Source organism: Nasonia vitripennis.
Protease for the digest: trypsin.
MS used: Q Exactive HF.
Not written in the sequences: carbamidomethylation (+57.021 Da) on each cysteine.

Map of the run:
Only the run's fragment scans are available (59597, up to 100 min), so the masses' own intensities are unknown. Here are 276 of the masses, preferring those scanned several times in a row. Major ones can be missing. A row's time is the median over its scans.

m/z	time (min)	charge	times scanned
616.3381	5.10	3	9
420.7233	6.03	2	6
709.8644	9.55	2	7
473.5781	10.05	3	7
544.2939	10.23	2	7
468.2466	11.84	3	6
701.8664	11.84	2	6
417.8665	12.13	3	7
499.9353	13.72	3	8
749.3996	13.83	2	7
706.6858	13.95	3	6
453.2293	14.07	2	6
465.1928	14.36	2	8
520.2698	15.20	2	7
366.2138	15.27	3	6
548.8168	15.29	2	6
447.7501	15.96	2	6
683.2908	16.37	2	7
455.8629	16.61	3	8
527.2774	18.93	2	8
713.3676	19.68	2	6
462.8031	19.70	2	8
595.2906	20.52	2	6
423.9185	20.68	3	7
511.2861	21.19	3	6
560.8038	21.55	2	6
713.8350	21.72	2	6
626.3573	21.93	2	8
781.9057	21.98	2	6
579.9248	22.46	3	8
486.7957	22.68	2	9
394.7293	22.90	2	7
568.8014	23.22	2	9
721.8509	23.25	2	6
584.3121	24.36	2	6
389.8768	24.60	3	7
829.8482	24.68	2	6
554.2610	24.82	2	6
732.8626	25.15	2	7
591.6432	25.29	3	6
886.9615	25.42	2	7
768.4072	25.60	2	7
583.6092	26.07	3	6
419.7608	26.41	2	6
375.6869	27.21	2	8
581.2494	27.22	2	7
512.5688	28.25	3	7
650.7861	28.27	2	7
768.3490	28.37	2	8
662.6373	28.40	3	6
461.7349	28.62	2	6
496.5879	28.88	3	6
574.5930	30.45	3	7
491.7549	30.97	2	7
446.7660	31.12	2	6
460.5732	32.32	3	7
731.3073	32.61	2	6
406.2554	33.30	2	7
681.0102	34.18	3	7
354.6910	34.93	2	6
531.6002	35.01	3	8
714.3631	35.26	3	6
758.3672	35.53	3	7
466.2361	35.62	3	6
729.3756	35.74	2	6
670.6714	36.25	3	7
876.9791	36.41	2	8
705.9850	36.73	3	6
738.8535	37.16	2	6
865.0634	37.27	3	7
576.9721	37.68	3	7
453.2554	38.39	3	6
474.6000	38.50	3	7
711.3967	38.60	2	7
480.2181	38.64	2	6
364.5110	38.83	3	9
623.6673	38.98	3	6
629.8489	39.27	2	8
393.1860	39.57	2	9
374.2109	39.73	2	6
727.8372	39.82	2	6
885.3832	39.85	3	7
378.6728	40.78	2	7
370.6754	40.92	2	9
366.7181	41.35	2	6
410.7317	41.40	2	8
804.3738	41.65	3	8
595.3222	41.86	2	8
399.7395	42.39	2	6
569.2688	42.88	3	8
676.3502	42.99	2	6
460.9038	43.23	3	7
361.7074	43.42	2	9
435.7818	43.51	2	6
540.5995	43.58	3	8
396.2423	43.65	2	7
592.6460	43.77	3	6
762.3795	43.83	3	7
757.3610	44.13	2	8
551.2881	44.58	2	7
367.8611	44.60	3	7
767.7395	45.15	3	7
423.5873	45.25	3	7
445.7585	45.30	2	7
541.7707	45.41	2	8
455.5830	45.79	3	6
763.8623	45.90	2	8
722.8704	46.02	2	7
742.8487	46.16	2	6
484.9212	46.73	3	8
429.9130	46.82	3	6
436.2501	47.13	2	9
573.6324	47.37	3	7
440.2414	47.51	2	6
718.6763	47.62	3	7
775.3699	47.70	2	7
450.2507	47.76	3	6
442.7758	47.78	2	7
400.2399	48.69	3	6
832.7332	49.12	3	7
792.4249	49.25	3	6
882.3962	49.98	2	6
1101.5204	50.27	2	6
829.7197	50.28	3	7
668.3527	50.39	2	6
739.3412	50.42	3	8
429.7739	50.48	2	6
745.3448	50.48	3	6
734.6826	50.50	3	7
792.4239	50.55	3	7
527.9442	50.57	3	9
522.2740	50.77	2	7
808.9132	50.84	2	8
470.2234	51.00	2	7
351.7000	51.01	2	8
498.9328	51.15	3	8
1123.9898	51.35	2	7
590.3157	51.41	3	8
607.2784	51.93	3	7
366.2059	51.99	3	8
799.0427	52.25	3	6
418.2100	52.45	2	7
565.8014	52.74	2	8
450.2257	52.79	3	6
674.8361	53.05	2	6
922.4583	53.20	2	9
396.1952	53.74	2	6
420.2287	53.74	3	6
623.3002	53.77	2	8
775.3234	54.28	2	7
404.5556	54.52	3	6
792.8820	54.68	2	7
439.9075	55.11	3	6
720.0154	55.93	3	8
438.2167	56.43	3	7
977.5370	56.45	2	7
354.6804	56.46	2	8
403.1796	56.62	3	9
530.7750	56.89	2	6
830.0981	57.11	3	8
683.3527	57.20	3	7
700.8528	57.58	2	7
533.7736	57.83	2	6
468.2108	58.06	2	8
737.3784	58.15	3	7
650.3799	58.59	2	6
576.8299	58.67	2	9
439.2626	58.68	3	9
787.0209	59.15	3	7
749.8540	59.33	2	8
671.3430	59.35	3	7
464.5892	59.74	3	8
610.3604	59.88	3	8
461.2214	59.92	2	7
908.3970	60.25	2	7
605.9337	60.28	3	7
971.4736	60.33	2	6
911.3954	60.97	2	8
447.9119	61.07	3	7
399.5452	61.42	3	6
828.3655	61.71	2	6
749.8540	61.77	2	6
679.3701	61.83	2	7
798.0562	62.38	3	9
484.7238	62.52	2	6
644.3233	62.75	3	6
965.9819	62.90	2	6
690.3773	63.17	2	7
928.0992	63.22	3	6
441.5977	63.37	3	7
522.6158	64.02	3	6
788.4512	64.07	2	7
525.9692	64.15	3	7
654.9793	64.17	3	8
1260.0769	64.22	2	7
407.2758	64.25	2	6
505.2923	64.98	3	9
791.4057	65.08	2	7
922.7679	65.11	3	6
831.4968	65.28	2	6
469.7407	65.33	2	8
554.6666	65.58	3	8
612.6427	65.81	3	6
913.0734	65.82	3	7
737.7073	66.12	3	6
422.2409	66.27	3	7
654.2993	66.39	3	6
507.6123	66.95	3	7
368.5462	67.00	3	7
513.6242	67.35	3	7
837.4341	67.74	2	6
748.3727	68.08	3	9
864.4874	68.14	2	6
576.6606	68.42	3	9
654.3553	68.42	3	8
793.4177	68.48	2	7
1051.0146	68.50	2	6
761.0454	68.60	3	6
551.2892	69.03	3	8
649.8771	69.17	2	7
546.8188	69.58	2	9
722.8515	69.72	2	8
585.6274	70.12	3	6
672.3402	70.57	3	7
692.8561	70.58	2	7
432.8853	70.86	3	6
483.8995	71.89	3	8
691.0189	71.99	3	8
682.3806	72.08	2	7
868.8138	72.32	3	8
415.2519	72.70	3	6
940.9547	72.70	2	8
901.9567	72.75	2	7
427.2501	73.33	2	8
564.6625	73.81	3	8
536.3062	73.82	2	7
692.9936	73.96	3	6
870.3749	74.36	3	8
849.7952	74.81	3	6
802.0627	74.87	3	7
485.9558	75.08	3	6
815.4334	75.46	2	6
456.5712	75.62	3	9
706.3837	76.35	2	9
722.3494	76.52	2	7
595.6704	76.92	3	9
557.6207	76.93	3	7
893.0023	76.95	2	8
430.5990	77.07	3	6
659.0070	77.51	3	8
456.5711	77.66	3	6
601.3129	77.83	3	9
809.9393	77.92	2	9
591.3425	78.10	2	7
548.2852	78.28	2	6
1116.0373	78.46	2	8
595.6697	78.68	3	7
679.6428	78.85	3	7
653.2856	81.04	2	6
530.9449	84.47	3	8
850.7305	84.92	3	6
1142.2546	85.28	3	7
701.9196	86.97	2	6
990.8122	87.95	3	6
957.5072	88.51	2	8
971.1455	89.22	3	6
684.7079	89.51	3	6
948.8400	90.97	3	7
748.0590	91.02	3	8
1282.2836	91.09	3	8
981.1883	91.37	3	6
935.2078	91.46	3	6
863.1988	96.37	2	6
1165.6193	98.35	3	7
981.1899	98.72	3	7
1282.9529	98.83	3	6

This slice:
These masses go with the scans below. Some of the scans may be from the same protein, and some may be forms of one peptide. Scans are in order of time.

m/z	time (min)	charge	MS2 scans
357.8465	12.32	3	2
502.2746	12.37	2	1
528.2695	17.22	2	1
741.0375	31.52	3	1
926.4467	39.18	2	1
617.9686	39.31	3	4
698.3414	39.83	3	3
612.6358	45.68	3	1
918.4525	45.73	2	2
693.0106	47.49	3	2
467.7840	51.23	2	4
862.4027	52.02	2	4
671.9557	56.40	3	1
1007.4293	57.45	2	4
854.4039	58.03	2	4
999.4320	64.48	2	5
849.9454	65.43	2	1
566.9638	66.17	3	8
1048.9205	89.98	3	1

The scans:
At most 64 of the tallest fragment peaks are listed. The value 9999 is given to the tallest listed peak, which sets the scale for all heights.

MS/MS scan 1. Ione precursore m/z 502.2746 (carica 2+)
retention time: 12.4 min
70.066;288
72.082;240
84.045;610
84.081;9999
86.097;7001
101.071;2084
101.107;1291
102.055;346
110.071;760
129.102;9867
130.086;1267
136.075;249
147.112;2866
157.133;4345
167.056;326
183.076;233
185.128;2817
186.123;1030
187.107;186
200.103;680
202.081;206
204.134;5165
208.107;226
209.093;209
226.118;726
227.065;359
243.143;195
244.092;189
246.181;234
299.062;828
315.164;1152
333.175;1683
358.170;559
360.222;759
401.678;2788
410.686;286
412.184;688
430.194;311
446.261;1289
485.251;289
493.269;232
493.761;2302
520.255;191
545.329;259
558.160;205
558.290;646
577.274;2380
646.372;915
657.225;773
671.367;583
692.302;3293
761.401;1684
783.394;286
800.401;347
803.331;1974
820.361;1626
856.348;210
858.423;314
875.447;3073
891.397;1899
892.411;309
Explained peaks:
imm(V): 72.082
imm(E-H2O): 84.045
imm(K-NH3): 84.081
imm(L/I): 86.097
a1: 101.107
imm(E): 102.055
y1-H2O: 129.102
y1-NH3: 130.086
y1: 147.112
y2-H2O: 186.123
y2-NH3: 187.107
y2: 204.134
b2-NH3: 226.118
b2: 243.143
y3-H2O: 315.164
y3: 333.175
b3: 358.170
int NDTV: 430.194
y4: 446.261
p-H2O^2: 493.269
p-NH3^2: 493.761
y5: 545.329
b5: 558.290
y6: 646.372
b6: 671.367
y7: 761.401
b7-NH3: 783.394
b7: 800.401
y8-NH3: 858.423
y8: 875.447
Likeliest peptide: KNDTVLEGK
Posterior probability: 99%
Source protein: Uncharacterized protein (A0A7M7Q3P4)
Further peaks fit a co-eluting peptide: LAQDGCNVK [z=2] - b2 185.128, y2 246.181, y3 360.222, y4 520.255, y5 577.274, y6 692.302, y7 820.361, y8 891.397

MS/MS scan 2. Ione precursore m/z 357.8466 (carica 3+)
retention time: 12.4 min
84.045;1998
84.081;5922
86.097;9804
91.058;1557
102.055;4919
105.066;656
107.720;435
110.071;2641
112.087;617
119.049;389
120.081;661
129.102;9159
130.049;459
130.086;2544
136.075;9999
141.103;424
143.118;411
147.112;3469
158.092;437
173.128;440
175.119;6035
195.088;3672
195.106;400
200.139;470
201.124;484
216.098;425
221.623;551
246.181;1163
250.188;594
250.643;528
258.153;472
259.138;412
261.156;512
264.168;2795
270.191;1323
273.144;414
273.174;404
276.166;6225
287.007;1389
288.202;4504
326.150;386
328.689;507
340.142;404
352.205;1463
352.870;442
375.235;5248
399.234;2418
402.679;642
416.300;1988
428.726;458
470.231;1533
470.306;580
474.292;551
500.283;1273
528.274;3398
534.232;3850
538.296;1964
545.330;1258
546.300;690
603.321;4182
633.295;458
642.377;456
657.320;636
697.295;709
Explained peaks:
imm(E-H2O): 84.045
imm(E): 102.055
imm(R-NH3): 112.087
imm(Y): 136.075
y1-NH3: 158.092
y1: 175.119
y2-H2O: 258.153
y2-NH3: 259.138
y2: 276.166
b5-H2O^2: 340.142
y3: 375.235
b4-CH4SO: 470.231
b4: 534.232
y4: 538.296
b5-CH4SO: 633.295
b5: 697.295
Likeliest peptide: M(+15.99)RTEYVTR
Posterior probability: 99%
Source protein: Uncharacterized protein (A0A7M7Q3P4)

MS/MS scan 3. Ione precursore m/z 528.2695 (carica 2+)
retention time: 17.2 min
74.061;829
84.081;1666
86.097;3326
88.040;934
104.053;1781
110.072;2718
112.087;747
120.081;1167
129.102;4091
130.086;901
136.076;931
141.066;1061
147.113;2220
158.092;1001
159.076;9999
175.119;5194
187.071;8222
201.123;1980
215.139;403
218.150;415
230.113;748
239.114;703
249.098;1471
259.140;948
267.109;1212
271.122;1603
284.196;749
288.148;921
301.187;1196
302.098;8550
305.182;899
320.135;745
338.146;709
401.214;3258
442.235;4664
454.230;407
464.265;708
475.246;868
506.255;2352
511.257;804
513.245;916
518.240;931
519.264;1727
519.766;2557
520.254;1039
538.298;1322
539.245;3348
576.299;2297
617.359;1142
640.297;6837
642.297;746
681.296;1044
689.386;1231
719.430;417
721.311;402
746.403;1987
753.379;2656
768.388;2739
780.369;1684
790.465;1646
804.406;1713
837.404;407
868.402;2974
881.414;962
Relative to scan 2, this peptide measures about 15.99 Da lighter. The peaks in common include scan 2's y1 and y4. Shifted by that mass: that scan's b4 to 518.240, b5 to 681.296.
Explained peaks:
imm(T): 74.061
imm(M): 104.053
imm(R-NH3): 112.087
imm(Y): 136.076
y1-NH3: 158.092
y1: 175.119
y2-NH3: 259.140
b2-NH3: 271.122
b2: 288.148
y7-NH3^2: 454.230
b4: 518.240
p-H2O^2: 519.264
y4: 538.298
b5: 681.296
y6: 768.388
b6: 780.369
b7: 881.414
Likeliest peptide: MRTEYVTR
Posterior probability: 99%
Source protein: Uncharacterized protein (A0A7M7Q3P4)

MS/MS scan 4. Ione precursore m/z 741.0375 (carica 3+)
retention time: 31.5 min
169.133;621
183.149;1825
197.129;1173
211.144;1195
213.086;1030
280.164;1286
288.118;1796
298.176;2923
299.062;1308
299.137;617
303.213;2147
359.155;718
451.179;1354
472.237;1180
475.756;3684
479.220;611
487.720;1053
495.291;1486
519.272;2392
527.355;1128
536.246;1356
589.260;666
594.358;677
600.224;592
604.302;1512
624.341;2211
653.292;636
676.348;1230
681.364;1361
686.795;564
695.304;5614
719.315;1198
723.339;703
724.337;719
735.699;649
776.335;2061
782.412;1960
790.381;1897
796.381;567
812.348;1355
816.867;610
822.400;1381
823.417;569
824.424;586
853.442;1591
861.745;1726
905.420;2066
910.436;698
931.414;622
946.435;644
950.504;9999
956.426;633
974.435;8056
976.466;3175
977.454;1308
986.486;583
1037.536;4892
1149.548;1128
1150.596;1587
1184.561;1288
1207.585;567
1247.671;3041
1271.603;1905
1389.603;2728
Explained peaks:
int PL-CO: 183.149
int PL: 211.144
int PLS-H2O: 280.164
int PLS: 298.176
y2: 303.213
y8^2: 475.756
b9^2: 487.720
y9^2: 519.272
b10^2: 536.246
y11^2: 624.341
y5: 681.364
b6: 719.315
b7: 776.335
y6: 782.412
y7: 853.442
b9-CH4SO: 910.436
a9: 946.435
y8: 950.504
b9-H2O: 956.426
b9: 974.435
y9: 1037.536
b11: 1184.561
y11: 1247.671
b12: 1271.603
Likeliest peptide: NVRDSM(+15.99)GPTPLSPATYTNRK
Posterior probability: 99%
Source protein: Uncharacterized protein (A0A7M7Q3P4)

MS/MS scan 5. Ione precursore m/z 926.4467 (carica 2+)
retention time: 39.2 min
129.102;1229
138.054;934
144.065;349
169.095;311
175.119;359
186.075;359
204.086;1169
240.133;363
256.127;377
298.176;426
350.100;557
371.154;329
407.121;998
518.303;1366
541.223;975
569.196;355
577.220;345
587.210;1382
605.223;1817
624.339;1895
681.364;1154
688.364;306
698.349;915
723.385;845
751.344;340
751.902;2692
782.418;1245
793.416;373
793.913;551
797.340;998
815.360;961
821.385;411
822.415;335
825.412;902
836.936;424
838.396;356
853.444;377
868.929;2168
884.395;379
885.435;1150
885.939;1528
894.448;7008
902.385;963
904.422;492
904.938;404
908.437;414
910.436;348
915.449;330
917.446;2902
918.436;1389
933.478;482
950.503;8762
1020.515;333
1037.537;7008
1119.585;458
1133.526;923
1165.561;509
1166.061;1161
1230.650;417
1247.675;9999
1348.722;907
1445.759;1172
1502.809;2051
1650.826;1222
Against scan 4, the neutral mass is about 369.21 Da lighter. The peaks in common include that scan's y5, y6, y7, y8, y9, y11 and y11^2. Shifted by that mass: scan 4's b6 to 350.100 (b3 here), b7 to 407.121 (b4 here), b9 to 605.223 (b6 here), b11 to 815.360 (b8 here), b12 to 902.385 (b9 here).
Explained peaks:
y1-H2O: 129.102
int PA: 169.095
int GPT: 256.127
int PLS: 298.176
b3: 350.100
b4: 407.121
y4: 518.303
b6-CH4SO: 541.223
b6-H2O: 587.210
b6: 605.223
y11^2: 624.339
y5: 681.364
y13^2: 723.385
y14^2: 751.902
y6: 782.418
y15-CH4SO^2: 793.416
y15-CH4SO^2 iso1: 793.913
b8-H2O: 797.340
b8: 815.360
y15^2: 825.412
y16-CH4SO^2: 836.936
b9-CH4SO: 838.396
y7: 853.444
y16^2: 868.929
b9-H2O: 884.395
p-CH4SO^2: 894.448
b9: 902.385
p-H2O^2: 917.446
y8-NH3: 933.478
y8: 950.503
y9-NH3: 1020.515
y9: 1037.537
y11-NH3: 1230.650
y11: 1247.675
y12: 1348.722
y13: 1445.759
y14: 1502.809
Likeliest peptide: DSM(+15.99)GPTPLSPATYTNRK
Posterior probability: 99%
Source protein: Uncharacterized protein (A0A7M7Q3P4)

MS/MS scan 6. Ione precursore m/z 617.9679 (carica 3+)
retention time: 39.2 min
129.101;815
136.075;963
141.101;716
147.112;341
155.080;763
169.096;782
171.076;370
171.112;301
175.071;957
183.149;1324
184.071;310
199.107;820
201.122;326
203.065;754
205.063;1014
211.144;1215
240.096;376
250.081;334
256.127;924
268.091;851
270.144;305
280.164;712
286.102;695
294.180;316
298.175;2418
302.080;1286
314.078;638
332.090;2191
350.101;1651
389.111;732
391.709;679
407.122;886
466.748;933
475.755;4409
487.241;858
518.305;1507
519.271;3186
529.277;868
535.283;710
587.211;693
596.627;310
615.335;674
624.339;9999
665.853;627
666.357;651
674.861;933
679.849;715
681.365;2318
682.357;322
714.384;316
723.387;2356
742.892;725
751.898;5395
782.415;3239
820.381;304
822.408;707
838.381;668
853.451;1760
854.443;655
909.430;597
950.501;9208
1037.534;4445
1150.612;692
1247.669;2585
The same neutral mass as scan 5, in a different charge state and at about the same time. The peaks in common include scan 5's y6, y7, y8, y9, y11, y11^2, y13^2 and y14^2.
Explained peaks:
y1-H2O: 129.101
imm(Y): 136.075
int PA-CO: 141.101
y1: 147.112
int GP: 155.080
int PA: 169.096
int PT-CO: 171.112
a2: 175.071
int PL-CO: 183.149
int PT: 199.107
int LS: 201.122
b2: 203.065
int M(+15.99)G: 205.063
int PL: 211.144
int GPT: 256.127
int PAT: 270.144
int PLS-H2O: 280.164
b3-CH4SO: 286.102
int PLS: 298.175
b3-H2O: 332.090
b3: 350.101
b4-H2O: 389.111
y6^2: 391.709
b4: 407.122
y8-H2O^2: 466.748
y8^2: 475.755
y4: 518.305
y9^2: 519.271
b6-H2O: 587.211
y11-H2O^2: 615.335
y11^2: 624.339
y12-H2O^2: 665.853
y12-H2O^2 iso1: 666.357
y12^2: 674.861
y5: 681.365
y13-H2O^2: 714.384
y13^2: 723.387
y14-H2O^2: 742.892
y14^2: 751.898
y6: 782.415
y7: 853.451
y8: 950.501
y9: 1037.534
y10: 1150.612
y11: 1247.669
Likeliest peptide: DSM(+15.99)GPTPLSPATYTNRK
Posterior probability: 99%
Source protein: Uncharacterized protein (A0A7M7Q3P4)

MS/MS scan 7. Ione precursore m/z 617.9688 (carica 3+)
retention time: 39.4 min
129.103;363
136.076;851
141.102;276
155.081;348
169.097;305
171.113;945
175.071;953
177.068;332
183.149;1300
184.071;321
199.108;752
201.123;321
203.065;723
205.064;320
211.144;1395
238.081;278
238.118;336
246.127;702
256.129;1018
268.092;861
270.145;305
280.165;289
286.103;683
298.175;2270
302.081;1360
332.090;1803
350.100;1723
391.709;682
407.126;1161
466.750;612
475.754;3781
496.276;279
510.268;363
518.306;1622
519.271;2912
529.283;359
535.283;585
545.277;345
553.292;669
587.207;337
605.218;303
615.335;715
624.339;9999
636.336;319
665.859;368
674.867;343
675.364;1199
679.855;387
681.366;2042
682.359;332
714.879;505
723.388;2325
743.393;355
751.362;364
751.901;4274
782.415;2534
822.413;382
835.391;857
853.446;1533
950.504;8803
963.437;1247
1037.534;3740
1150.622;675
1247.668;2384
Same precursor as scan 6 and at about the same time. Shared peaks include that scan's y9, y9^2, y10, y11, y11^2, y12^2, y13^2 and y14^2.
Explained peaks:
y1-H2O: 129.103
imm(Y): 136.076
int PA-CO: 141.102
int GP: 155.081
int PA: 169.097
int PT-CO: 171.113
a2: 175.071
int M(+15.99)G-CO: 177.068
int PL-CO: 183.149
int PT: 199.108
int LS: 201.123
b2: 203.065
int M(+15.99)G: 205.064
int PL: 211.144
int GPT-H2O: 238.118
int GPT: 256.129
int PAT: 270.145
int PLS-H2O: 280.165
b3-CH4SO: 286.103
int PLS: 298.175
b3-H2O: 332.090
b3: 350.100
y6^2: 391.709
b4: 407.126
y8-H2O^2: 466.750
y8^2: 475.754
int PTPLS: 496.276
y9-H2O^2: 510.268
y4: 518.306
y9^2: 519.271
b6-H2O: 587.207
b6: 605.218
y11-H2O^2: 615.335
y11^2: 624.339
y12-H2O^2: 665.859
y12^2: 674.867
y5: 681.366
y13-NH3^2: 714.879
y13^2: 723.388
y14-NH3^2: 743.393
b8-CH4SO: 751.362
y14^2: 751.901
y6: 782.415
y7: 853.446
y8: 950.504
y9: 1037.534
y10: 1150.622
y11: 1247.668
Likeliest peptide: DSM(+15.99)GPTPLSPATYTNRK
Posterior probability: 99%
Source protein: Uncharacterized protein (A0A7M7Q3P4)

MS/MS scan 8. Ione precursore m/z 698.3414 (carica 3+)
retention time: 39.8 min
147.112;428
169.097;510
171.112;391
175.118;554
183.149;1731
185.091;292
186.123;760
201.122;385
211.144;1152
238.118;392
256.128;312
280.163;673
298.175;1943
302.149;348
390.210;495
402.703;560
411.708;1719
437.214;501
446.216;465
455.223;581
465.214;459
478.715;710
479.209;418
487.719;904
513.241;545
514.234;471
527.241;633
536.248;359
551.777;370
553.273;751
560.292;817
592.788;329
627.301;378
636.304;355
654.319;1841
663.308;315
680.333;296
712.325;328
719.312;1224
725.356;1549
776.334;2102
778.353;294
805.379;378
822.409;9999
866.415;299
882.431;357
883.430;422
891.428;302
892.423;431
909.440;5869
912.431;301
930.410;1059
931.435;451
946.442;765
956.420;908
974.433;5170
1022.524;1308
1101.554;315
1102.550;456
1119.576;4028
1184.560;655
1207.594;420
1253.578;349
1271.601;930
Compared with scan 4, this peptide measures about 128.09 Da lighter. Recurring here: scan 4's b6, b7, b9, b9^2, b10^2, b11 and b12. Shifted by that mass: scan 4's y2 to 175.118 (y1 here), y5 to 553.273 (y4 here), y6 to 654.319 (y5 here), y7 to 725.356 (y6 here), y8 to 822.409 (y7 here).
Explained peaks:
int PA: 169.097
y1: 175.118
int PL-CO: 183.149
int SP: 185.091
a2: 186.123
int LS: 201.122
int PL: 211.144
int GPT-H2O: 238.118
int GPT: 256.128
int PLS-H2O: 280.163
int PLS: 298.175
y3: 390.210
y7-H2O^2: 402.703
y7^2: 411.708
y8-H2O^2: 446.216
y8^2: 455.223
b9-H2O^2: 478.715
b9-NH3^2: 479.209
b9^2: 487.719
b10-H2O^2: 527.241
b10^2: 536.248
y10-NH3^2: 551.777
y4: 553.273
y10^2: 560.292
b11^2: 592.788
b12-H2O^2: 627.301
b12^2: 636.304
y5: 654.319
b6: 719.312
y6: 725.356
b7: 776.334
y7-NH3: 805.379
y7: 822.409
y8-H2O: 891.428
y8: 909.440
y17-H2O^2: 931.435
a9: 946.442
b9-H2O: 956.420
b9: 974.433
y9: 1022.524
y10-NH3: 1102.550
y10: 1119.576
b11: 1184.560
b12: 1271.601
Likeliest peptide: NVRDSM(+15.99)GPTPLSPATYTNR
Posterior probability: 99%
Source protein: Uncharacterized protein (A0A7M7Q3P4)

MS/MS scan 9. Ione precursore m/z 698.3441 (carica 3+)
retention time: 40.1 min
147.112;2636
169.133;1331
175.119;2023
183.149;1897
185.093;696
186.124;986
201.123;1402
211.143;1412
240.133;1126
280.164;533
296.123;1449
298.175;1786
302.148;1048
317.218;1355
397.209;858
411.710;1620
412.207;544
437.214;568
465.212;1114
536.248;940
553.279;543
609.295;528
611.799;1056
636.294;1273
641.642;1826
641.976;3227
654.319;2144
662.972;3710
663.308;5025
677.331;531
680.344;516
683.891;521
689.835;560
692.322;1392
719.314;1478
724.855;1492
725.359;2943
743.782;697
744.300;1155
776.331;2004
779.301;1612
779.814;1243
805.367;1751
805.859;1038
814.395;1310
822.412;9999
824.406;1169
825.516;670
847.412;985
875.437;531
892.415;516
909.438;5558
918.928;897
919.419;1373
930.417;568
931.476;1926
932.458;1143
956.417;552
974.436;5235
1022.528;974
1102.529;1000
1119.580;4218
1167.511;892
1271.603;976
The same precursor as scan 8 and at about the same time. Recurring here: scan 8's y4, y5, y6, y7, y7^2, y8, y9 and y10.
Explained peaks:
y1: 175.119
int PL-CO: 183.149
int SP: 185.093
a2: 186.124
int LS: 201.123
int PL: 211.143
int PLS-H2O: 280.164
int PLS: 298.175
y7^2: 411.710
b10^2: 536.248
y4: 553.279
y5: 654.319
b6: 719.314
y6: 725.359
b7: 776.331
y7: 822.412
y8-NH3: 892.415
y8: 909.438
b9-H2O: 956.417
b9: 974.436
y9: 1022.528
y10: 1119.580
b12: 1271.603
Likeliest peptide: NVRDSM(+15.99)GPTPLSPATYTNR
Posterior probability: 99%
Source protein: Uncharacterized protein (A0A7M7Q3P4)

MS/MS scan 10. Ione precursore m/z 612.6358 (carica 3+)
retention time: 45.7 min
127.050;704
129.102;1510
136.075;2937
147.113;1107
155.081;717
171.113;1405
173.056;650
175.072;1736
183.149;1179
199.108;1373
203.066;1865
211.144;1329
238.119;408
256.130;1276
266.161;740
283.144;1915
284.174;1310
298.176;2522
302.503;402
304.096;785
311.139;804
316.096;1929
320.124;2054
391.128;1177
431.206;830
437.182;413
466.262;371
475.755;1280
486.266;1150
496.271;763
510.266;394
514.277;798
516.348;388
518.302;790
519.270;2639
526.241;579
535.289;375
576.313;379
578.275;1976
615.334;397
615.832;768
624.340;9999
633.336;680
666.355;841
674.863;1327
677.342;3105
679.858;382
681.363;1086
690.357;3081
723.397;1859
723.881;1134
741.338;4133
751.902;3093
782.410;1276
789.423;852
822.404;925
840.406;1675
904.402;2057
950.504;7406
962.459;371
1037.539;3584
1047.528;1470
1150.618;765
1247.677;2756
Compared with scan 5, the neutral mass is about 15.99 Da lighter. Recurring here: scan 5's y5, y6, y8, y9, y11, y11^2, y13^2 and y14^2. Shifted by that mass: that scan's b4 to 391.128.
Explained peaks:
y1-H2O: 129.102
imm(Y): 136.075
y1: 147.113
int GP: 155.081
int PT-CO: 171.113
a2: 175.072
int PL-CO: 183.149
int PT: 199.108
b2: 203.066
int PL: 211.144
int GPT-H2O: 238.119
int GPT: 256.130
int PLS: 298.176
b3-H2O: 316.096
b4: 391.128
int PLSPA: 466.262
y8^2: 475.755
y9-H2O^2: 510.266
y4: 518.302
y9^2: 519.270
y11-H2O^2: 615.334
y11-NH3^2: 615.832
y11^2: 624.340
y12-NH3^2: 666.355
y12^2: 674.863
y5: 681.363
y13^2: 723.397
y14^2: 751.902
y6: 782.410
y8: 950.504
y9: 1037.539
y10: 1150.618
y11: 1247.677
Likeliest peptide: DSMGPTPLSPATYTNRK
Posterior probability: 99%
Source protein: Uncharacterized protein (A0A7M7Q3P4)
Further peaks fit a co-eluting peptide: GDFYYFM(+15.99)HK [z=2] - b2 173.056, y2 284.174, b3 320.124, y3 431.206, y4 578.275, y5 741.338, y6 904.402

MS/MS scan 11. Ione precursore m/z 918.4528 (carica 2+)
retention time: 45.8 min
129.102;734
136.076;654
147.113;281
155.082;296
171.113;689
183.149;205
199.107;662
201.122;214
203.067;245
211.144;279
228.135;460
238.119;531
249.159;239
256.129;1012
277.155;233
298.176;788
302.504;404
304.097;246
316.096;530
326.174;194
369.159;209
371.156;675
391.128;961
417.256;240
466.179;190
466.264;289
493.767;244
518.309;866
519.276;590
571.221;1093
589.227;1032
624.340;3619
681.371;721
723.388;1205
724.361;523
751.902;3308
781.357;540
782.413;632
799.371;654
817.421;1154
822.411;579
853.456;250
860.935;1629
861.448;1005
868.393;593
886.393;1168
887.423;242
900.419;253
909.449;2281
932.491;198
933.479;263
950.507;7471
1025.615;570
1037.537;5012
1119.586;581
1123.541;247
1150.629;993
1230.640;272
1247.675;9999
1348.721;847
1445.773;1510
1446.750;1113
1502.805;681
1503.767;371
The same neutral mass as scan 10, at another charge and at about the same time. Recurring here: that scan's y8, y9, y9^2, y10, y11, y11^2, y13^2 and y14^2.
Explained peaks:
y1-H2O: 129.102
imm(Y): 136.076
y1: 147.113
int GP: 155.082
int PT-CO: 171.113
int PL-CO: 183.149
int PT: 199.107
int LS: 201.122
b2: 203.067
int PL: 211.144
int GPT-H2O: 238.119
int GPT: 256.129
int PLS: 298.176
b3-H2O: 316.096
b4: 391.128
y3: 417.256
int PLSPA: 466.264
y4: 518.309
y9^2: 519.276
b6-H2O: 571.221
b6: 589.227
y11^2: 624.340
y5: 681.371
y13^2: 723.388
y14^2: 751.902
b8-H2O: 781.357
y6: 782.413
b8: 799.371
y15^2: 817.421
y7: 853.456
y16^2: 860.935
b9-H2O: 868.393
b9: 886.393
p-H2O^2: 909.449
y8-H2O: 932.491
y8-NH3: 933.479
y8: 950.507
y9: 1037.537
y10: 1150.629
y11-NH3: 1230.640
y11: 1247.675
y12: 1348.721
y13: 1445.773
y14: 1502.805
Likeliest peptide: DSMGPTPLSPATYTNRK
Posterior probability: 99%
Source protein: Uncharacterized protein (A0A7M7Q3P4)

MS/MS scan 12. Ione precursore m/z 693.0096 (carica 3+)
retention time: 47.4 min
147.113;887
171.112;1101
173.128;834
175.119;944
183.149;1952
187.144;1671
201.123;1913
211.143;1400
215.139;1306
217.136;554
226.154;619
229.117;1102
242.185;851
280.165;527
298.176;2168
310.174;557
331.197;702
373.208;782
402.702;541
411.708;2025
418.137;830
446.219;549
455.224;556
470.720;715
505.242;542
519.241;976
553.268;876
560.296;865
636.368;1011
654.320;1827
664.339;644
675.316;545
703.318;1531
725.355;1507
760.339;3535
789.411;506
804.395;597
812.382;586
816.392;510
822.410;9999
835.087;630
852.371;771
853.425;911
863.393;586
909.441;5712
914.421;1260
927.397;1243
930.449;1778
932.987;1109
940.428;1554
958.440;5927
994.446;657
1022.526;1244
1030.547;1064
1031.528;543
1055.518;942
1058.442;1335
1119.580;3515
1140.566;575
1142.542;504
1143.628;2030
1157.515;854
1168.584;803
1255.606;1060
Compared with scan 8, this peptide measures about 16.00 Da lighter. Recurring here: scan 8's y6, y7, y7^2, y8, y8^2, y9, y10 and y10^2. Shifted by that mass: that scan's b6 to 703.318, b7 to 760.339, b9 to 958.440, b11 to 1168.584, b12 to 1255.606.
Explained peaks:
int LS-CO: 173.128
y1: 175.119
int PL-CO: 183.149
int LS: 201.123
int PL: 211.143
int PLS-H2O: 280.165
int PLS: 298.176
y7-H2O^2: 402.702
y7^2: 411.708
y8-H2O^2: 446.219
y8^2: 455.224
b9-H2O^2: 470.720
b10-H2O^2: 519.241
y4: 553.268
y10^2: 560.296
y5: 654.320
b6: 703.318
y6: 725.355
b7: 760.339
y7-H2O: 804.395
y7: 822.410
y8: 909.441
a9: 930.449
b9-H2O: 940.428
b9: 958.440
y9: 1022.526
y10: 1119.580
b11: 1168.584
b12: 1255.606
Likeliest peptide: NVRDSMGPTPLSPATYTNR
Posterior probability: 99%
Source protein: Uncharacterized protein (A0A7M7Q3P4)

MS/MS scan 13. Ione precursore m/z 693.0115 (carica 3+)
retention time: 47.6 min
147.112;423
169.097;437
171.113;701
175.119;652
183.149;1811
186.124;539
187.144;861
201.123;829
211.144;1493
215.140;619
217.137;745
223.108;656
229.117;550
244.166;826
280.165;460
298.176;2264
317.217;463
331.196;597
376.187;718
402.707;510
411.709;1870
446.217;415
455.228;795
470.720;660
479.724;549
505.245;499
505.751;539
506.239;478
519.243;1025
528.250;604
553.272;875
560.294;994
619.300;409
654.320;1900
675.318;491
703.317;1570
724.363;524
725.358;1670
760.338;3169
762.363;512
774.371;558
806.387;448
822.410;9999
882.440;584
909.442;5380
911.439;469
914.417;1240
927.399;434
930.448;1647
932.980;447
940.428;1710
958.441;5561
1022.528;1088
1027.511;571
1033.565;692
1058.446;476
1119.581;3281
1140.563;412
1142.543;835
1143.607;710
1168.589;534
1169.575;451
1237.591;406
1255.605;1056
Same precursor as scan 12 and at about the same time. Recurring here: scan 12's y6, y7, y7^2, y8, y8^2, y9, y10 and y10^2.
Explained peaks:
int PA: 169.097
y1: 175.119
int PL-CO: 183.149
a2: 186.124
int LS: 201.123
int PL: 211.144
int PLS-H2O: 280.165
int PLS: 298.176
y7-H2O^2: 402.707
y7^2: 411.709
y8-H2O^2: 446.217
y8^2: 455.228
b9-H2O^2: 470.720
b9^2: 479.724
b10-H2O^2: 519.243
b10^2: 528.250
y4: 553.272
y10^2: 560.294
b12-H2O^2: 619.300
y5: 654.320
b6: 703.317
y6: 725.358
b7: 760.338
y7: 822.410
y8: 909.442
a9: 930.448
b9-H2O: 940.428
b9: 958.441
y9: 1022.528
y10: 1119.581
b11: 1168.589
b12-H2O: 1237.591
b12: 1255.605
Likeliest peptide: NVRDSMGPTPLSPATYTNR
Posterior probability: 99%
Source protein: Uncharacterized protein (A0A7M7Q3P4)

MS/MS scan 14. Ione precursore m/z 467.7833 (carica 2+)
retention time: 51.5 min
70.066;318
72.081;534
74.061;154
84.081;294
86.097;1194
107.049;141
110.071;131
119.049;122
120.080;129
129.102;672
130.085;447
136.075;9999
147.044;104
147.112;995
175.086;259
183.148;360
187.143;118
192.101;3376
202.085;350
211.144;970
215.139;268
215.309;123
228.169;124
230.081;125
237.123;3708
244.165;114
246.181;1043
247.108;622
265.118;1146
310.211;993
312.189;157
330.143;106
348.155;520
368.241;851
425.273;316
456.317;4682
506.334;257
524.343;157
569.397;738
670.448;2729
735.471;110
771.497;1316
Explained peaks:
imm(P): 70.066
imm(V): 72.081
imm(T): 74.061
imm(K-NH3): 84.081
imm(L/I): 86.097
y1-H2O: 129.102
y1-NH3: 130.085
imm(Y): 136.075
y1: 147.112
int LP-CO: 183.148
int TL-CO: 187.143
int LP: 211.144
int TL: 215.139
y2-H2O: 228.169
a2: 237.123
y2: 246.181
b2-H2O: 247.108
b2: 265.118
int PLV: 310.211
int TLP: 312.189
b3-H2O: 348.155
int TLPL: 425.273
y4: 456.317
y5: 569.397
y6: 670.448
y7: 771.497
Likeliest peptide: YTTLPLVK
Posterior probability: 99%
Source protein: Uncharacterized protein (A0A7M7Q3P4)

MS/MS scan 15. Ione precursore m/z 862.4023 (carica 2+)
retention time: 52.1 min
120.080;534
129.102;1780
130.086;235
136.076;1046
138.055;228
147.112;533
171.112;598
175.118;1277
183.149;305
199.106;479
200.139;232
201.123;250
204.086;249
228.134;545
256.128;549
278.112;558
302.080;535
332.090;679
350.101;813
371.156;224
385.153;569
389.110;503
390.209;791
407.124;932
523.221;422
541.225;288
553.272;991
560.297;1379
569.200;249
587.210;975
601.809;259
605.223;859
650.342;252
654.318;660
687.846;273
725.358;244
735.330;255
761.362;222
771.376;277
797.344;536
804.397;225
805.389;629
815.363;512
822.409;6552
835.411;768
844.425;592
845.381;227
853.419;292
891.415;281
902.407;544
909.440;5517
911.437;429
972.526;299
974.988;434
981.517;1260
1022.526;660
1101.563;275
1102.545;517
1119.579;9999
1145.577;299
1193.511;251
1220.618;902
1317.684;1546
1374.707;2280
Compared with scan 5, this peptide measures about 128.09 Da lighter. The peaks in common include that scan's b3, b4, b6 and b8. Moved by the same mass: that scan's y4 to 390.209 (y3 here), y5 to 553.272 (y4 here), y6 to 654.318 (y5 here), y7 to 725.358 (y6 here), y8 to 822.409 (y7 here).
Explained peaks:
imm(Y): 136.076
int PT-CO: 171.112
y1: 175.118
int PT: 199.106
int LS: 201.123
int GPT: 256.128
b3-H2O: 332.090
b3: 350.101
b4-H2O: 389.110
y3: 390.209
b4: 407.124
b6-CH4SO: 541.225
y4: 553.272
y10^2: 560.297
b6-H2O: 587.210
y11-H2O^2: 601.809
b6: 605.223
y12-H2O^2: 650.342
y5: 654.318
y13^2: 687.846
y6: 725.358
y14^2: 761.362
b8-H2O: 797.344
y7-H2O: 804.397
y7-NH3: 805.389
b8: 815.363
y7: 822.409
y8: 909.440
y9: 1022.526
y10-H2O: 1101.563
y10-NH3: 1102.545
y10: 1119.579
y11: 1220.618
y12: 1317.684
y13: 1374.707
Likeliest peptide: DSM(+15.99)GPTPLSPATYTNR
Posterior probability: 99%
Source protein: Uncharacterized protein (A0A7M7Q3P4)

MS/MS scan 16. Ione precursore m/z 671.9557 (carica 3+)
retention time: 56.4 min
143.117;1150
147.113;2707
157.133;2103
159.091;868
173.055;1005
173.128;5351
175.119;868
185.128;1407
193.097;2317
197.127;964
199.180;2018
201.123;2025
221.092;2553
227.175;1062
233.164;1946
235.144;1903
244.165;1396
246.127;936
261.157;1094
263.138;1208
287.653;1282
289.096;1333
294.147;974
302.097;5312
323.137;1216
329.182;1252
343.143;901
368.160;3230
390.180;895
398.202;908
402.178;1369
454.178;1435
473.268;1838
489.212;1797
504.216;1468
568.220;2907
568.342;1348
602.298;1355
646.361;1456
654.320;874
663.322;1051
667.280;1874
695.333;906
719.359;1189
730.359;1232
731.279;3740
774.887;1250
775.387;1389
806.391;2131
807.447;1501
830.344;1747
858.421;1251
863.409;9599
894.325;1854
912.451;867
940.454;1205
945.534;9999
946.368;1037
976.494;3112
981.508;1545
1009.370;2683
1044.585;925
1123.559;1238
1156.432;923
Explained peaks:
y1: 147.113
a2: 173.128
b2: 201.123
y2: 294.147
b3: 329.182
y3-CH4SO: 390.180
int QCI: 402.178
y3: 454.178
b4: 489.212
y4: 568.220
b5: 602.298
y5-CH4SO: 667.280
b6: 730.359
y5: 731.279
y6-CH4SO: 830.344
b7: 858.421
y7: 1009.370
y8: 1156.432
Likeliest peptide: TVQCIQQFDYYNCM(+15.99)K
Posterior probability: 99%
Source protein: Uncharacterized protein (A0A7M7Q3P4)
Further peaks fit a co-eluting peptide: GYFLGSSQDELK [z=2] - b2 221.092, b3 368.160, y6 719.359, y7 806.391, y8 863.409, y9 976.494, y10 1123.559

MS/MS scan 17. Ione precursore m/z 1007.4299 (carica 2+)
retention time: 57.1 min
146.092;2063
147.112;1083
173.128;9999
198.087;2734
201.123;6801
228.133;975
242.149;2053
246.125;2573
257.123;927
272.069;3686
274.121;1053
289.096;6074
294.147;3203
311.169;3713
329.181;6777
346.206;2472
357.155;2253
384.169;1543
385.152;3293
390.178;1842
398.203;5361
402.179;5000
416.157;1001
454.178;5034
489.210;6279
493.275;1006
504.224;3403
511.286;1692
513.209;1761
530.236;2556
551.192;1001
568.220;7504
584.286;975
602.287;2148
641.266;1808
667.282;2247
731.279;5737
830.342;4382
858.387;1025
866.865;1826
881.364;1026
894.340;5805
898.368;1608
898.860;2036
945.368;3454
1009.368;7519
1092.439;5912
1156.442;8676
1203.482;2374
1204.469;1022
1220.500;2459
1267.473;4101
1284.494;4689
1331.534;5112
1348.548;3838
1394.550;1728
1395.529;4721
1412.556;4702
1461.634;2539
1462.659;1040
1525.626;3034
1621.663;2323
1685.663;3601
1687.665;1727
The same neutral mass as scan 16, at another charge. Shared peaks include that scan's b5, y1, y2, y3, y4, y5, y7 and y8.
Explained peaks:
y1: 147.112
a2: 173.128
b2: 201.123
int VQ: 228.133
int IQ: 242.149
int CI-CO: 246.125
int QQ: 257.123
int CI: 274.121
int QC: 289.096
y2: 294.147
b3-H2O: 311.169
b3: 329.181
y3-CH4SO: 390.178
int QCI: 402.179
y3: 454.178
b4: 489.210
y4-CH4SO: 504.224
int QCIQ: 530.236
y4-NH3: 551.192
y4: 568.220
b5-H2O: 584.286
b5: 602.287
y5-CH4SO: 667.282
y5: 731.279
y6-CH4SO: 830.342
y6: 894.340
y13-H2O^2: 898.368
y13-NH3^2: 898.860
y7-CH4SO: 945.368
y7: 1009.368
y8-CH4SO: 1092.439
y8: 1156.442
y9-CH4SO: 1220.500
y9-NH3: 1267.473
y9: 1284.494
y10-CH4SO: 1348.548
y10-H2O: 1394.550
y10-NH3: 1395.529
y10: 1412.556
y11-CH4SO: 1461.634
y11: 1525.626
y12-CH4SO: 1621.663
y12: 1685.663
Likeliest peptide: TVQCIQQFDYYNCM(+15.99)K
Posterior probability: 99%
Source protein: Uncharacterized protein (A0A7M7Q3P4)

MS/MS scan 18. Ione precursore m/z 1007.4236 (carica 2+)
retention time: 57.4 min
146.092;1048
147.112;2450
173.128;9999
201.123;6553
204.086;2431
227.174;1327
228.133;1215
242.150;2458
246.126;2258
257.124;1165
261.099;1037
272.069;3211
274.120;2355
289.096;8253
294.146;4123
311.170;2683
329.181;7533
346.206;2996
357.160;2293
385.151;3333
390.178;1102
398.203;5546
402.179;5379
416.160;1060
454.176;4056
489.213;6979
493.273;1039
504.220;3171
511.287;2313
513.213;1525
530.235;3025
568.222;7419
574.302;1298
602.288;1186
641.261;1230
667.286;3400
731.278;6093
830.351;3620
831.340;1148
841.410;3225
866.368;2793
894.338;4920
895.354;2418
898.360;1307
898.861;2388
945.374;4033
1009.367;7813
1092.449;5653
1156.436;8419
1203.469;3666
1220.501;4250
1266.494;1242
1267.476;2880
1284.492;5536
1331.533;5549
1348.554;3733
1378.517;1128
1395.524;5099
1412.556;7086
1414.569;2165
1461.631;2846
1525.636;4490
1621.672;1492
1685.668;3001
Same precursor as scan 17 and at about the same time. Recurring here: scan 17's y5, y6, y7, y8, y9, y10, y11 and y12.
Explained peaks:
y1: 147.112
a2: 173.128
b2: 201.123
int VQ: 228.133
int IQ: 242.150
int CI-CO: 246.126
int QQ: 257.124
int QC-CO: 261.099
int CI: 274.120
int QC: 289.096
y2: 294.146
b3-H2O: 311.170
b3: 329.181
y3-CH4SO: 390.178
int QCI: 402.179
y3: 454.176
b4: 489.213
y4-CH4SO: 504.220
int QCIQ: 530.235
y4: 568.222
a5: 574.302
b5: 602.288
y5-CH4SO: 667.286
y5: 731.278
y6-CH4SO: 830.351
y6: 894.338
y13-H2O^2: 898.360
y13-NH3^2: 898.861
y7-CH4SO: 945.374
y7: 1009.367
y8: 1156.436
y9-CH4SO: 1220.501
y9-H2O: 1266.494
y9-NH3: 1267.476
y9: 1284.492
y10-CH4SO: 1348.554
y10-NH3: 1395.524
y10: 1412.556
y11-CH4SO: 1461.631
y11: 1525.636
y12-CH4SO: 1621.672
y12: 1685.668
Likeliest peptide: TVQCIQQFDYYNCM(+15.99)K
Posterior probability: 90%
Source protein: Uncharacterized protein (A0A7M7Q3P4)

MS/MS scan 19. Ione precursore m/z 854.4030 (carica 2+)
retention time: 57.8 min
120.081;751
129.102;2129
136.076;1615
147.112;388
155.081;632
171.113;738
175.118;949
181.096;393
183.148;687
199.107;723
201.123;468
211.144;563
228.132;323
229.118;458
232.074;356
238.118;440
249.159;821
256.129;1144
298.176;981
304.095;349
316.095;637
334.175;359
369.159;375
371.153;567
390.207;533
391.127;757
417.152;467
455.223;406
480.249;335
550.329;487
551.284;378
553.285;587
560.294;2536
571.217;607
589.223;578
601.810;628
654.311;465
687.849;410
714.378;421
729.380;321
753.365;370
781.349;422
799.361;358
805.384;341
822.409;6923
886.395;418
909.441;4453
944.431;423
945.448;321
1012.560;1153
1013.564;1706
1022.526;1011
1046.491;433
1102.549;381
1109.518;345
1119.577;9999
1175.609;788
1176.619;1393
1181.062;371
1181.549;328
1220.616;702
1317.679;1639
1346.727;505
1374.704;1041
Relative to scan 15, the neutral mass is about 16.00 Da lighter. The peaks in common include scan 15's y8, y9, y10, y10^2, y11, y12, y13 and y13^2. Shifted by that mass, divided by the ion's charge: that scan's b4 to 391.127, b6 to 589.223, b8 to 799.361, y14^2 to 753.365.
Explained peaks:
imm(Y): 136.076
int GP: 155.081
int PT-CO: 171.113
y1: 175.118
int PT-H2O: 181.096
int PL-CO: 183.148
int PT: 199.107
int LS: 201.123
int PL: 211.144
int GPT-H2O: 238.118
int GPT: 256.129
int PLS: 298.176
b3-H2O: 316.095
y3: 390.207
b4: 391.127
y8^2: 455.223
y10-H2O^2: 551.284
y10^2: 560.294
b6-H2O: 571.217
b6: 589.223
y11-H2O^2: 601.810
y5: 654.311
y13^2: 687.849
y14^2: 753.365
b8-H2O: 781.349
b8: 799.361
y7-NH3: 805.384
y7: 822.409
b9: 886.395
y8: 909.441
y9: 1022.526
y10-NH3: 1102.549
y10: 1119.577
y11: 1220.616
y12: 1317.679
y13: 1374.704
Likeliest peptide: DSMGPTPLSPATYTNR
Posterior probability: 99%
Source protein: Uncharacterized protein (A0A7M7Q3P4)
Further peaks fit a co-eluting peptide: ACQGIYPLHDVYIR [z=2] - b2 232.074, b4 417.152, y4 550.329, y8 1012.560, y9 1175.609

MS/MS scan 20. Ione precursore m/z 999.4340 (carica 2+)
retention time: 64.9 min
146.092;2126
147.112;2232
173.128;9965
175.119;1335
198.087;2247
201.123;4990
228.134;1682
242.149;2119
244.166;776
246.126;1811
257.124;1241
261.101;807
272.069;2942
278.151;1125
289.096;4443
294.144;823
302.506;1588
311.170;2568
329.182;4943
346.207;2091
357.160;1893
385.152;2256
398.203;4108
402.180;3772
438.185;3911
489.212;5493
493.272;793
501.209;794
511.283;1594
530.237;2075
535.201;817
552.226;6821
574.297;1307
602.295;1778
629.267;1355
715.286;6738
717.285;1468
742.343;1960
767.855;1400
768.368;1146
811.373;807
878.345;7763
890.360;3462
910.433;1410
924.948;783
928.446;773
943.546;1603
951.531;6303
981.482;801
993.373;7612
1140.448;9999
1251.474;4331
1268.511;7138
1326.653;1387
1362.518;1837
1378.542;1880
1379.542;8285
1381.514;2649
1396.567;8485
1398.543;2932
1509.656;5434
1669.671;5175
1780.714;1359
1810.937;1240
Relative to scan 18, the neutral mass is about 15.98 Da lighter. Shared peaks include that scan's b2, b3, b4, b5 and y1. Moved by the same mass: that scan's y5 to 715.286, y6 to 878.345, y7 to 993.373, y8 to 1140.448, y9 to 1268.511.
Explained peaks:
y1: 147.112
a2: 173.128
b2: 201.123
int VQ: 228.134
int IQ: 242.149
int QQ: 257.124
int QC-CO: 261.101
y2: 278.151
int QC: 289.096
b3-H2O: 311.170
b3: 329.182
int QCI: 402.180
y3: 438.185
b4: 489.212
int QCIQ: 530.237
y4-NH3: 535.201
y4: 552.226
a5: 574.297
b5: 602.295
y5: 715.286
y6: 878.345
y13-H2O^2: 890.360
y7: 993.373
y8: 1140.448
y9-NH3: 1251.474
y9: 1268.511
y10-H2O: 1378.542
y10-NH3: 1379.542
y10: 1396.567
y11: 1509.656
y12: 1669.671
y13-NH3: 1780.714
Likeliest peptide: TVQCIQQFDYYNCMK
Posterior probability: 99%
Source protein: Uncharacterized protein (A0A7M7Q3P4)

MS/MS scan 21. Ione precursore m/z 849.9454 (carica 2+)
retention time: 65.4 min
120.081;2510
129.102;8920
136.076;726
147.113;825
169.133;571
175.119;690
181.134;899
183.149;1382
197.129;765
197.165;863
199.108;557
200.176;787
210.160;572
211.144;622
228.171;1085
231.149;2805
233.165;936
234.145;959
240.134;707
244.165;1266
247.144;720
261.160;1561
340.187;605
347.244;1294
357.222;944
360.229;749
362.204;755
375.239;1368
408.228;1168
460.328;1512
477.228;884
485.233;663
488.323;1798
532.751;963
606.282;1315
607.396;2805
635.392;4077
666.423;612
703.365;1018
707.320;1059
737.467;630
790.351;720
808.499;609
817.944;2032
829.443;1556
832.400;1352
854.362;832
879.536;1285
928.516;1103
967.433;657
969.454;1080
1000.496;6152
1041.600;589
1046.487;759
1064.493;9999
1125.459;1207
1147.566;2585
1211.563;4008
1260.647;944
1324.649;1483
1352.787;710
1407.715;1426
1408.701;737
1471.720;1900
Explained peaks:
imm(F): 120.081
y1-H2O: 129.102
y1: 147.113
a2: 200.176
b2-H2O: 210.160
b2-NH3: 211.144
b2: 228.171
int FL-CO: 233.165
y2: 234.145
int VF: 247.144
int FL: 261.160
a3: 347.244
int VFL: 360.229
y3: 362.204
b3: 375.239
int FLF: 408.228
a4: 460.328
y4: 477.228
b4: 488.323
y9^2: 532.751
a5: 607.396
b5: 635.392
y6: 707.320
p-CH4SO^2: 817.944
y7: 854.362
y8: 967.433
y9-CH4SO: 1000.496
y9-H2O: 1046.487
y9: 1064.493
y10-CH4SO: 1147.566
y10: 1211.563
y11-CH4SO: 1260.647
y11: 1324.649
y12-CH4SO: 1407.715
y12: 1471.720
Likeliest peptide: KVFLFPLM(+15.99)TEDQSK
Posterior probability: 99%
Source protein: Uncharacterized protein (A0A7M7Q3P4)

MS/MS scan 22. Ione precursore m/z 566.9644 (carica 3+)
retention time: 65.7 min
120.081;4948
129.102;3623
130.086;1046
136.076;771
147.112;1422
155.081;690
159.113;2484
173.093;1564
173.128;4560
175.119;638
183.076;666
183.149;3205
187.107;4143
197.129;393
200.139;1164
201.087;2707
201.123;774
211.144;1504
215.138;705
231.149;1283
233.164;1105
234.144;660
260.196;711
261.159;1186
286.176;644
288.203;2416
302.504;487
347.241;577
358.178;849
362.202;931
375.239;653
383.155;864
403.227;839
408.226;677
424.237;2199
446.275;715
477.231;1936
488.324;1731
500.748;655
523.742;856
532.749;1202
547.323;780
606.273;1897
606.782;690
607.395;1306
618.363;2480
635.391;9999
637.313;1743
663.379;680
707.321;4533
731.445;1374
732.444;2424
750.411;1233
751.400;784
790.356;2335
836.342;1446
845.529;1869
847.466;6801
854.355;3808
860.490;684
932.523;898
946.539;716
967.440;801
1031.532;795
The same neutral mass as scan 21, in a different charge state and at about the same time. Shared peaks include scan 21's y1, y2, y3, y4, y6, y7, y8 and y9^2.
Explained peaks:
imm(F): 120.081
y1-H2O: 129.102
y1-NH3: 130.086
y1: 147.112
y3-NH3^2: 173.093
b2-NH3: 211.144
int FL-CO: 233.164
y2: 234.144
int FL: 261.159
a3: 347.241
int PLM(+15.99): 358.178
y3: 362.202
b3: 375.239
int FLF: 408.226
y4: 477.231
b4: 488.324
y9-CH4SO^2: 500.748
y9-H2O^2: 523.742
y9^2: 532.749
y5: 606.273
a5: 607.395
b5-NH3: 618.363
b5: 635.391
y6: 707.321
b6: 732.444
y7-CH4SO: 790.356
y7-H2O: 836.342
b7: 845.529
y7: 854.355
y8: 967.440
Likeliest peptide: KVFLFPLM(+15.99)TEDQSK
Posterior probability: 99%
Source protein: Uncharacterized protein (A0A7M7Q3P4)

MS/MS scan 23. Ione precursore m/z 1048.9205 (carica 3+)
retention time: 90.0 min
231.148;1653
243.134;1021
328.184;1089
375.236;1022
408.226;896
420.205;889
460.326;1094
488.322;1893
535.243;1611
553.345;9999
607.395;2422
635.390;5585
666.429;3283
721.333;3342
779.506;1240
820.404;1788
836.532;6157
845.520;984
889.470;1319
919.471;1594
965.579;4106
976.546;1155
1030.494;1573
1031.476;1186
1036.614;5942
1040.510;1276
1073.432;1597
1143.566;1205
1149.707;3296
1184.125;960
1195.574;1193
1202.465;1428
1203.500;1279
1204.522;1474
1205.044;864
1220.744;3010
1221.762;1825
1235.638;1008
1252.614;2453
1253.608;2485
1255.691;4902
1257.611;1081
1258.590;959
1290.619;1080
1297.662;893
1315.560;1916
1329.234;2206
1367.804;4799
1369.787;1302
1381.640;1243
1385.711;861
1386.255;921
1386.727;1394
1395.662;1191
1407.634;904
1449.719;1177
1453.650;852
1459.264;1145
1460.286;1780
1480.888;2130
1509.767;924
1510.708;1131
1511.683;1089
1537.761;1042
Against scan 21, this peptide measures about 1445.86 Da heavier. The peaks in common include scan 21's b3, b4 and b5. Shifted by that mass, divided by the ion's charge: that scan's y9^2 to 1255.691 (y23^2 here).
Explained peaks:
b3: 375.236
int FLF: 408.226
a4: 460.326
b4: 488.322
y5: 553.345
a5: 607.395
b5: 635.390
y6: 666.429
y7: 779.506
y8: 836.532
b7: 845.520
b15^2: 889.470
y9: 965.579
y10: 1036.614
y11: 1149.707
y12: 1220.744
y23^2: 1255.691
y24^2: 1329.234
y13: 1367.804
b12: 1449.719
y14: 1480.888
Likeliest peptide: KVFLFPLMTEDQSKIFALAEGILPPIAR
Posterior probability: 99%
Source protein: Uncharacterized protein (A0A7M7Q3P4)
Further peaks fit a co-eluting peptide: VLDVACGTGVDSTMLLEEGFEVVSVDASDK [z=3] - b3 328.184, y4 420.205, y7 721.333, y8 820.404, y9 919.471, y11 1195.574, y13 1381.640

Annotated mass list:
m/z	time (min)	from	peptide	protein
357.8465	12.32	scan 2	M(+15.99)RTEYVTR	Uncharacterized protein (A0A7M7Q3P4)
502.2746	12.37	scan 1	KNDTVLEGK	Uncharacterized protein (A0A7M7Q3P4)
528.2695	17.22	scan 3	MRTEYVTR	Uncharacterized protein (A0A7M7Q3P4)
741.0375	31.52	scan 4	NVRDSM(+15.99)GPTPLSPATYTNRK	Uncharacterized protein (A0A7M7Q3P4)
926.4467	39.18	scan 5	DSM(+15.99)GPTPLSPATYTNRK	Uncharacterized protein (A0A7M7Q3P4)
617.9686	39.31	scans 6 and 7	DSM(+15.99)GPTPLSPATYTNRK	Uncharacterized protein (A0A7M7Q3P4)
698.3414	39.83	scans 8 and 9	NVRDSM(+15.99)GPTPLSPATYTNR	Uncharacterized protein (A0A7M7Q3P4)
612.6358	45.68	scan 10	DSMGPTPLSPATYTNRK	Uncharacterized protein (A0A7M7Q3P4)
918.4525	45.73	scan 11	DSMGPTPLSPATYTNRK	Uncharacterized protein (A0A7M7Q3P4)
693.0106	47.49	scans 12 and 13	NVRDSMGPTPLSPATYTNR	Uncharacterized protein (A0A7M7Q3P4)
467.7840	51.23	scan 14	YTTLPLVK	Uncharacterized protein (A0A7M7Q3P4)
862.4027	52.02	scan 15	DSM(+15.99)GPTPLSPATYTNR	Uncharacterized protein (A0A7M7Q3P4)
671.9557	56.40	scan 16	TVQCIQQFDYYNCM(+15.99)K	Uncharacterized protein (A0A7M7Q3P4)
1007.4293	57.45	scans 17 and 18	TVQCIQQFDYYNCM(+15.99)K	Uncharacterized protein (A0A7M7Q3P4)
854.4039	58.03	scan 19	DSMGPTPLSPATYTNR	Uncharacterized protein (A0A7M7Q3P4)
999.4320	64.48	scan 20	TVQCIQQFDYYNCMK	Uncharacterized protein (A0A7M7Q3P4)
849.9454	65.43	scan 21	KVFLFPLM(+15.99)TEDQSK	Uncharacterized protein (A0A7M7Q3P4)
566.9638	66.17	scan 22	KVFLFPLM(+15.99)TEDQSK	Uncharacterized protein (A0A7M7Q3P4)
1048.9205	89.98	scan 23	KVFLFPLMTEDQSKIFALAEGILPPIAR	Uncharacterized protein (A0A7M7Q3P4)

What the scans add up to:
- Scans 1, 2, 3, 4, 5, 6, 7, 8, 9, 10, 11, 12, 13, 14, 15, 16, 17, 18, 19, 20, 21, 22 and 23: 10 peptides of Uncharacterized protein (A0A7M7Q3P4). These scans cover residues 685-715, 803-811 and 818-864 of its 2013 residues.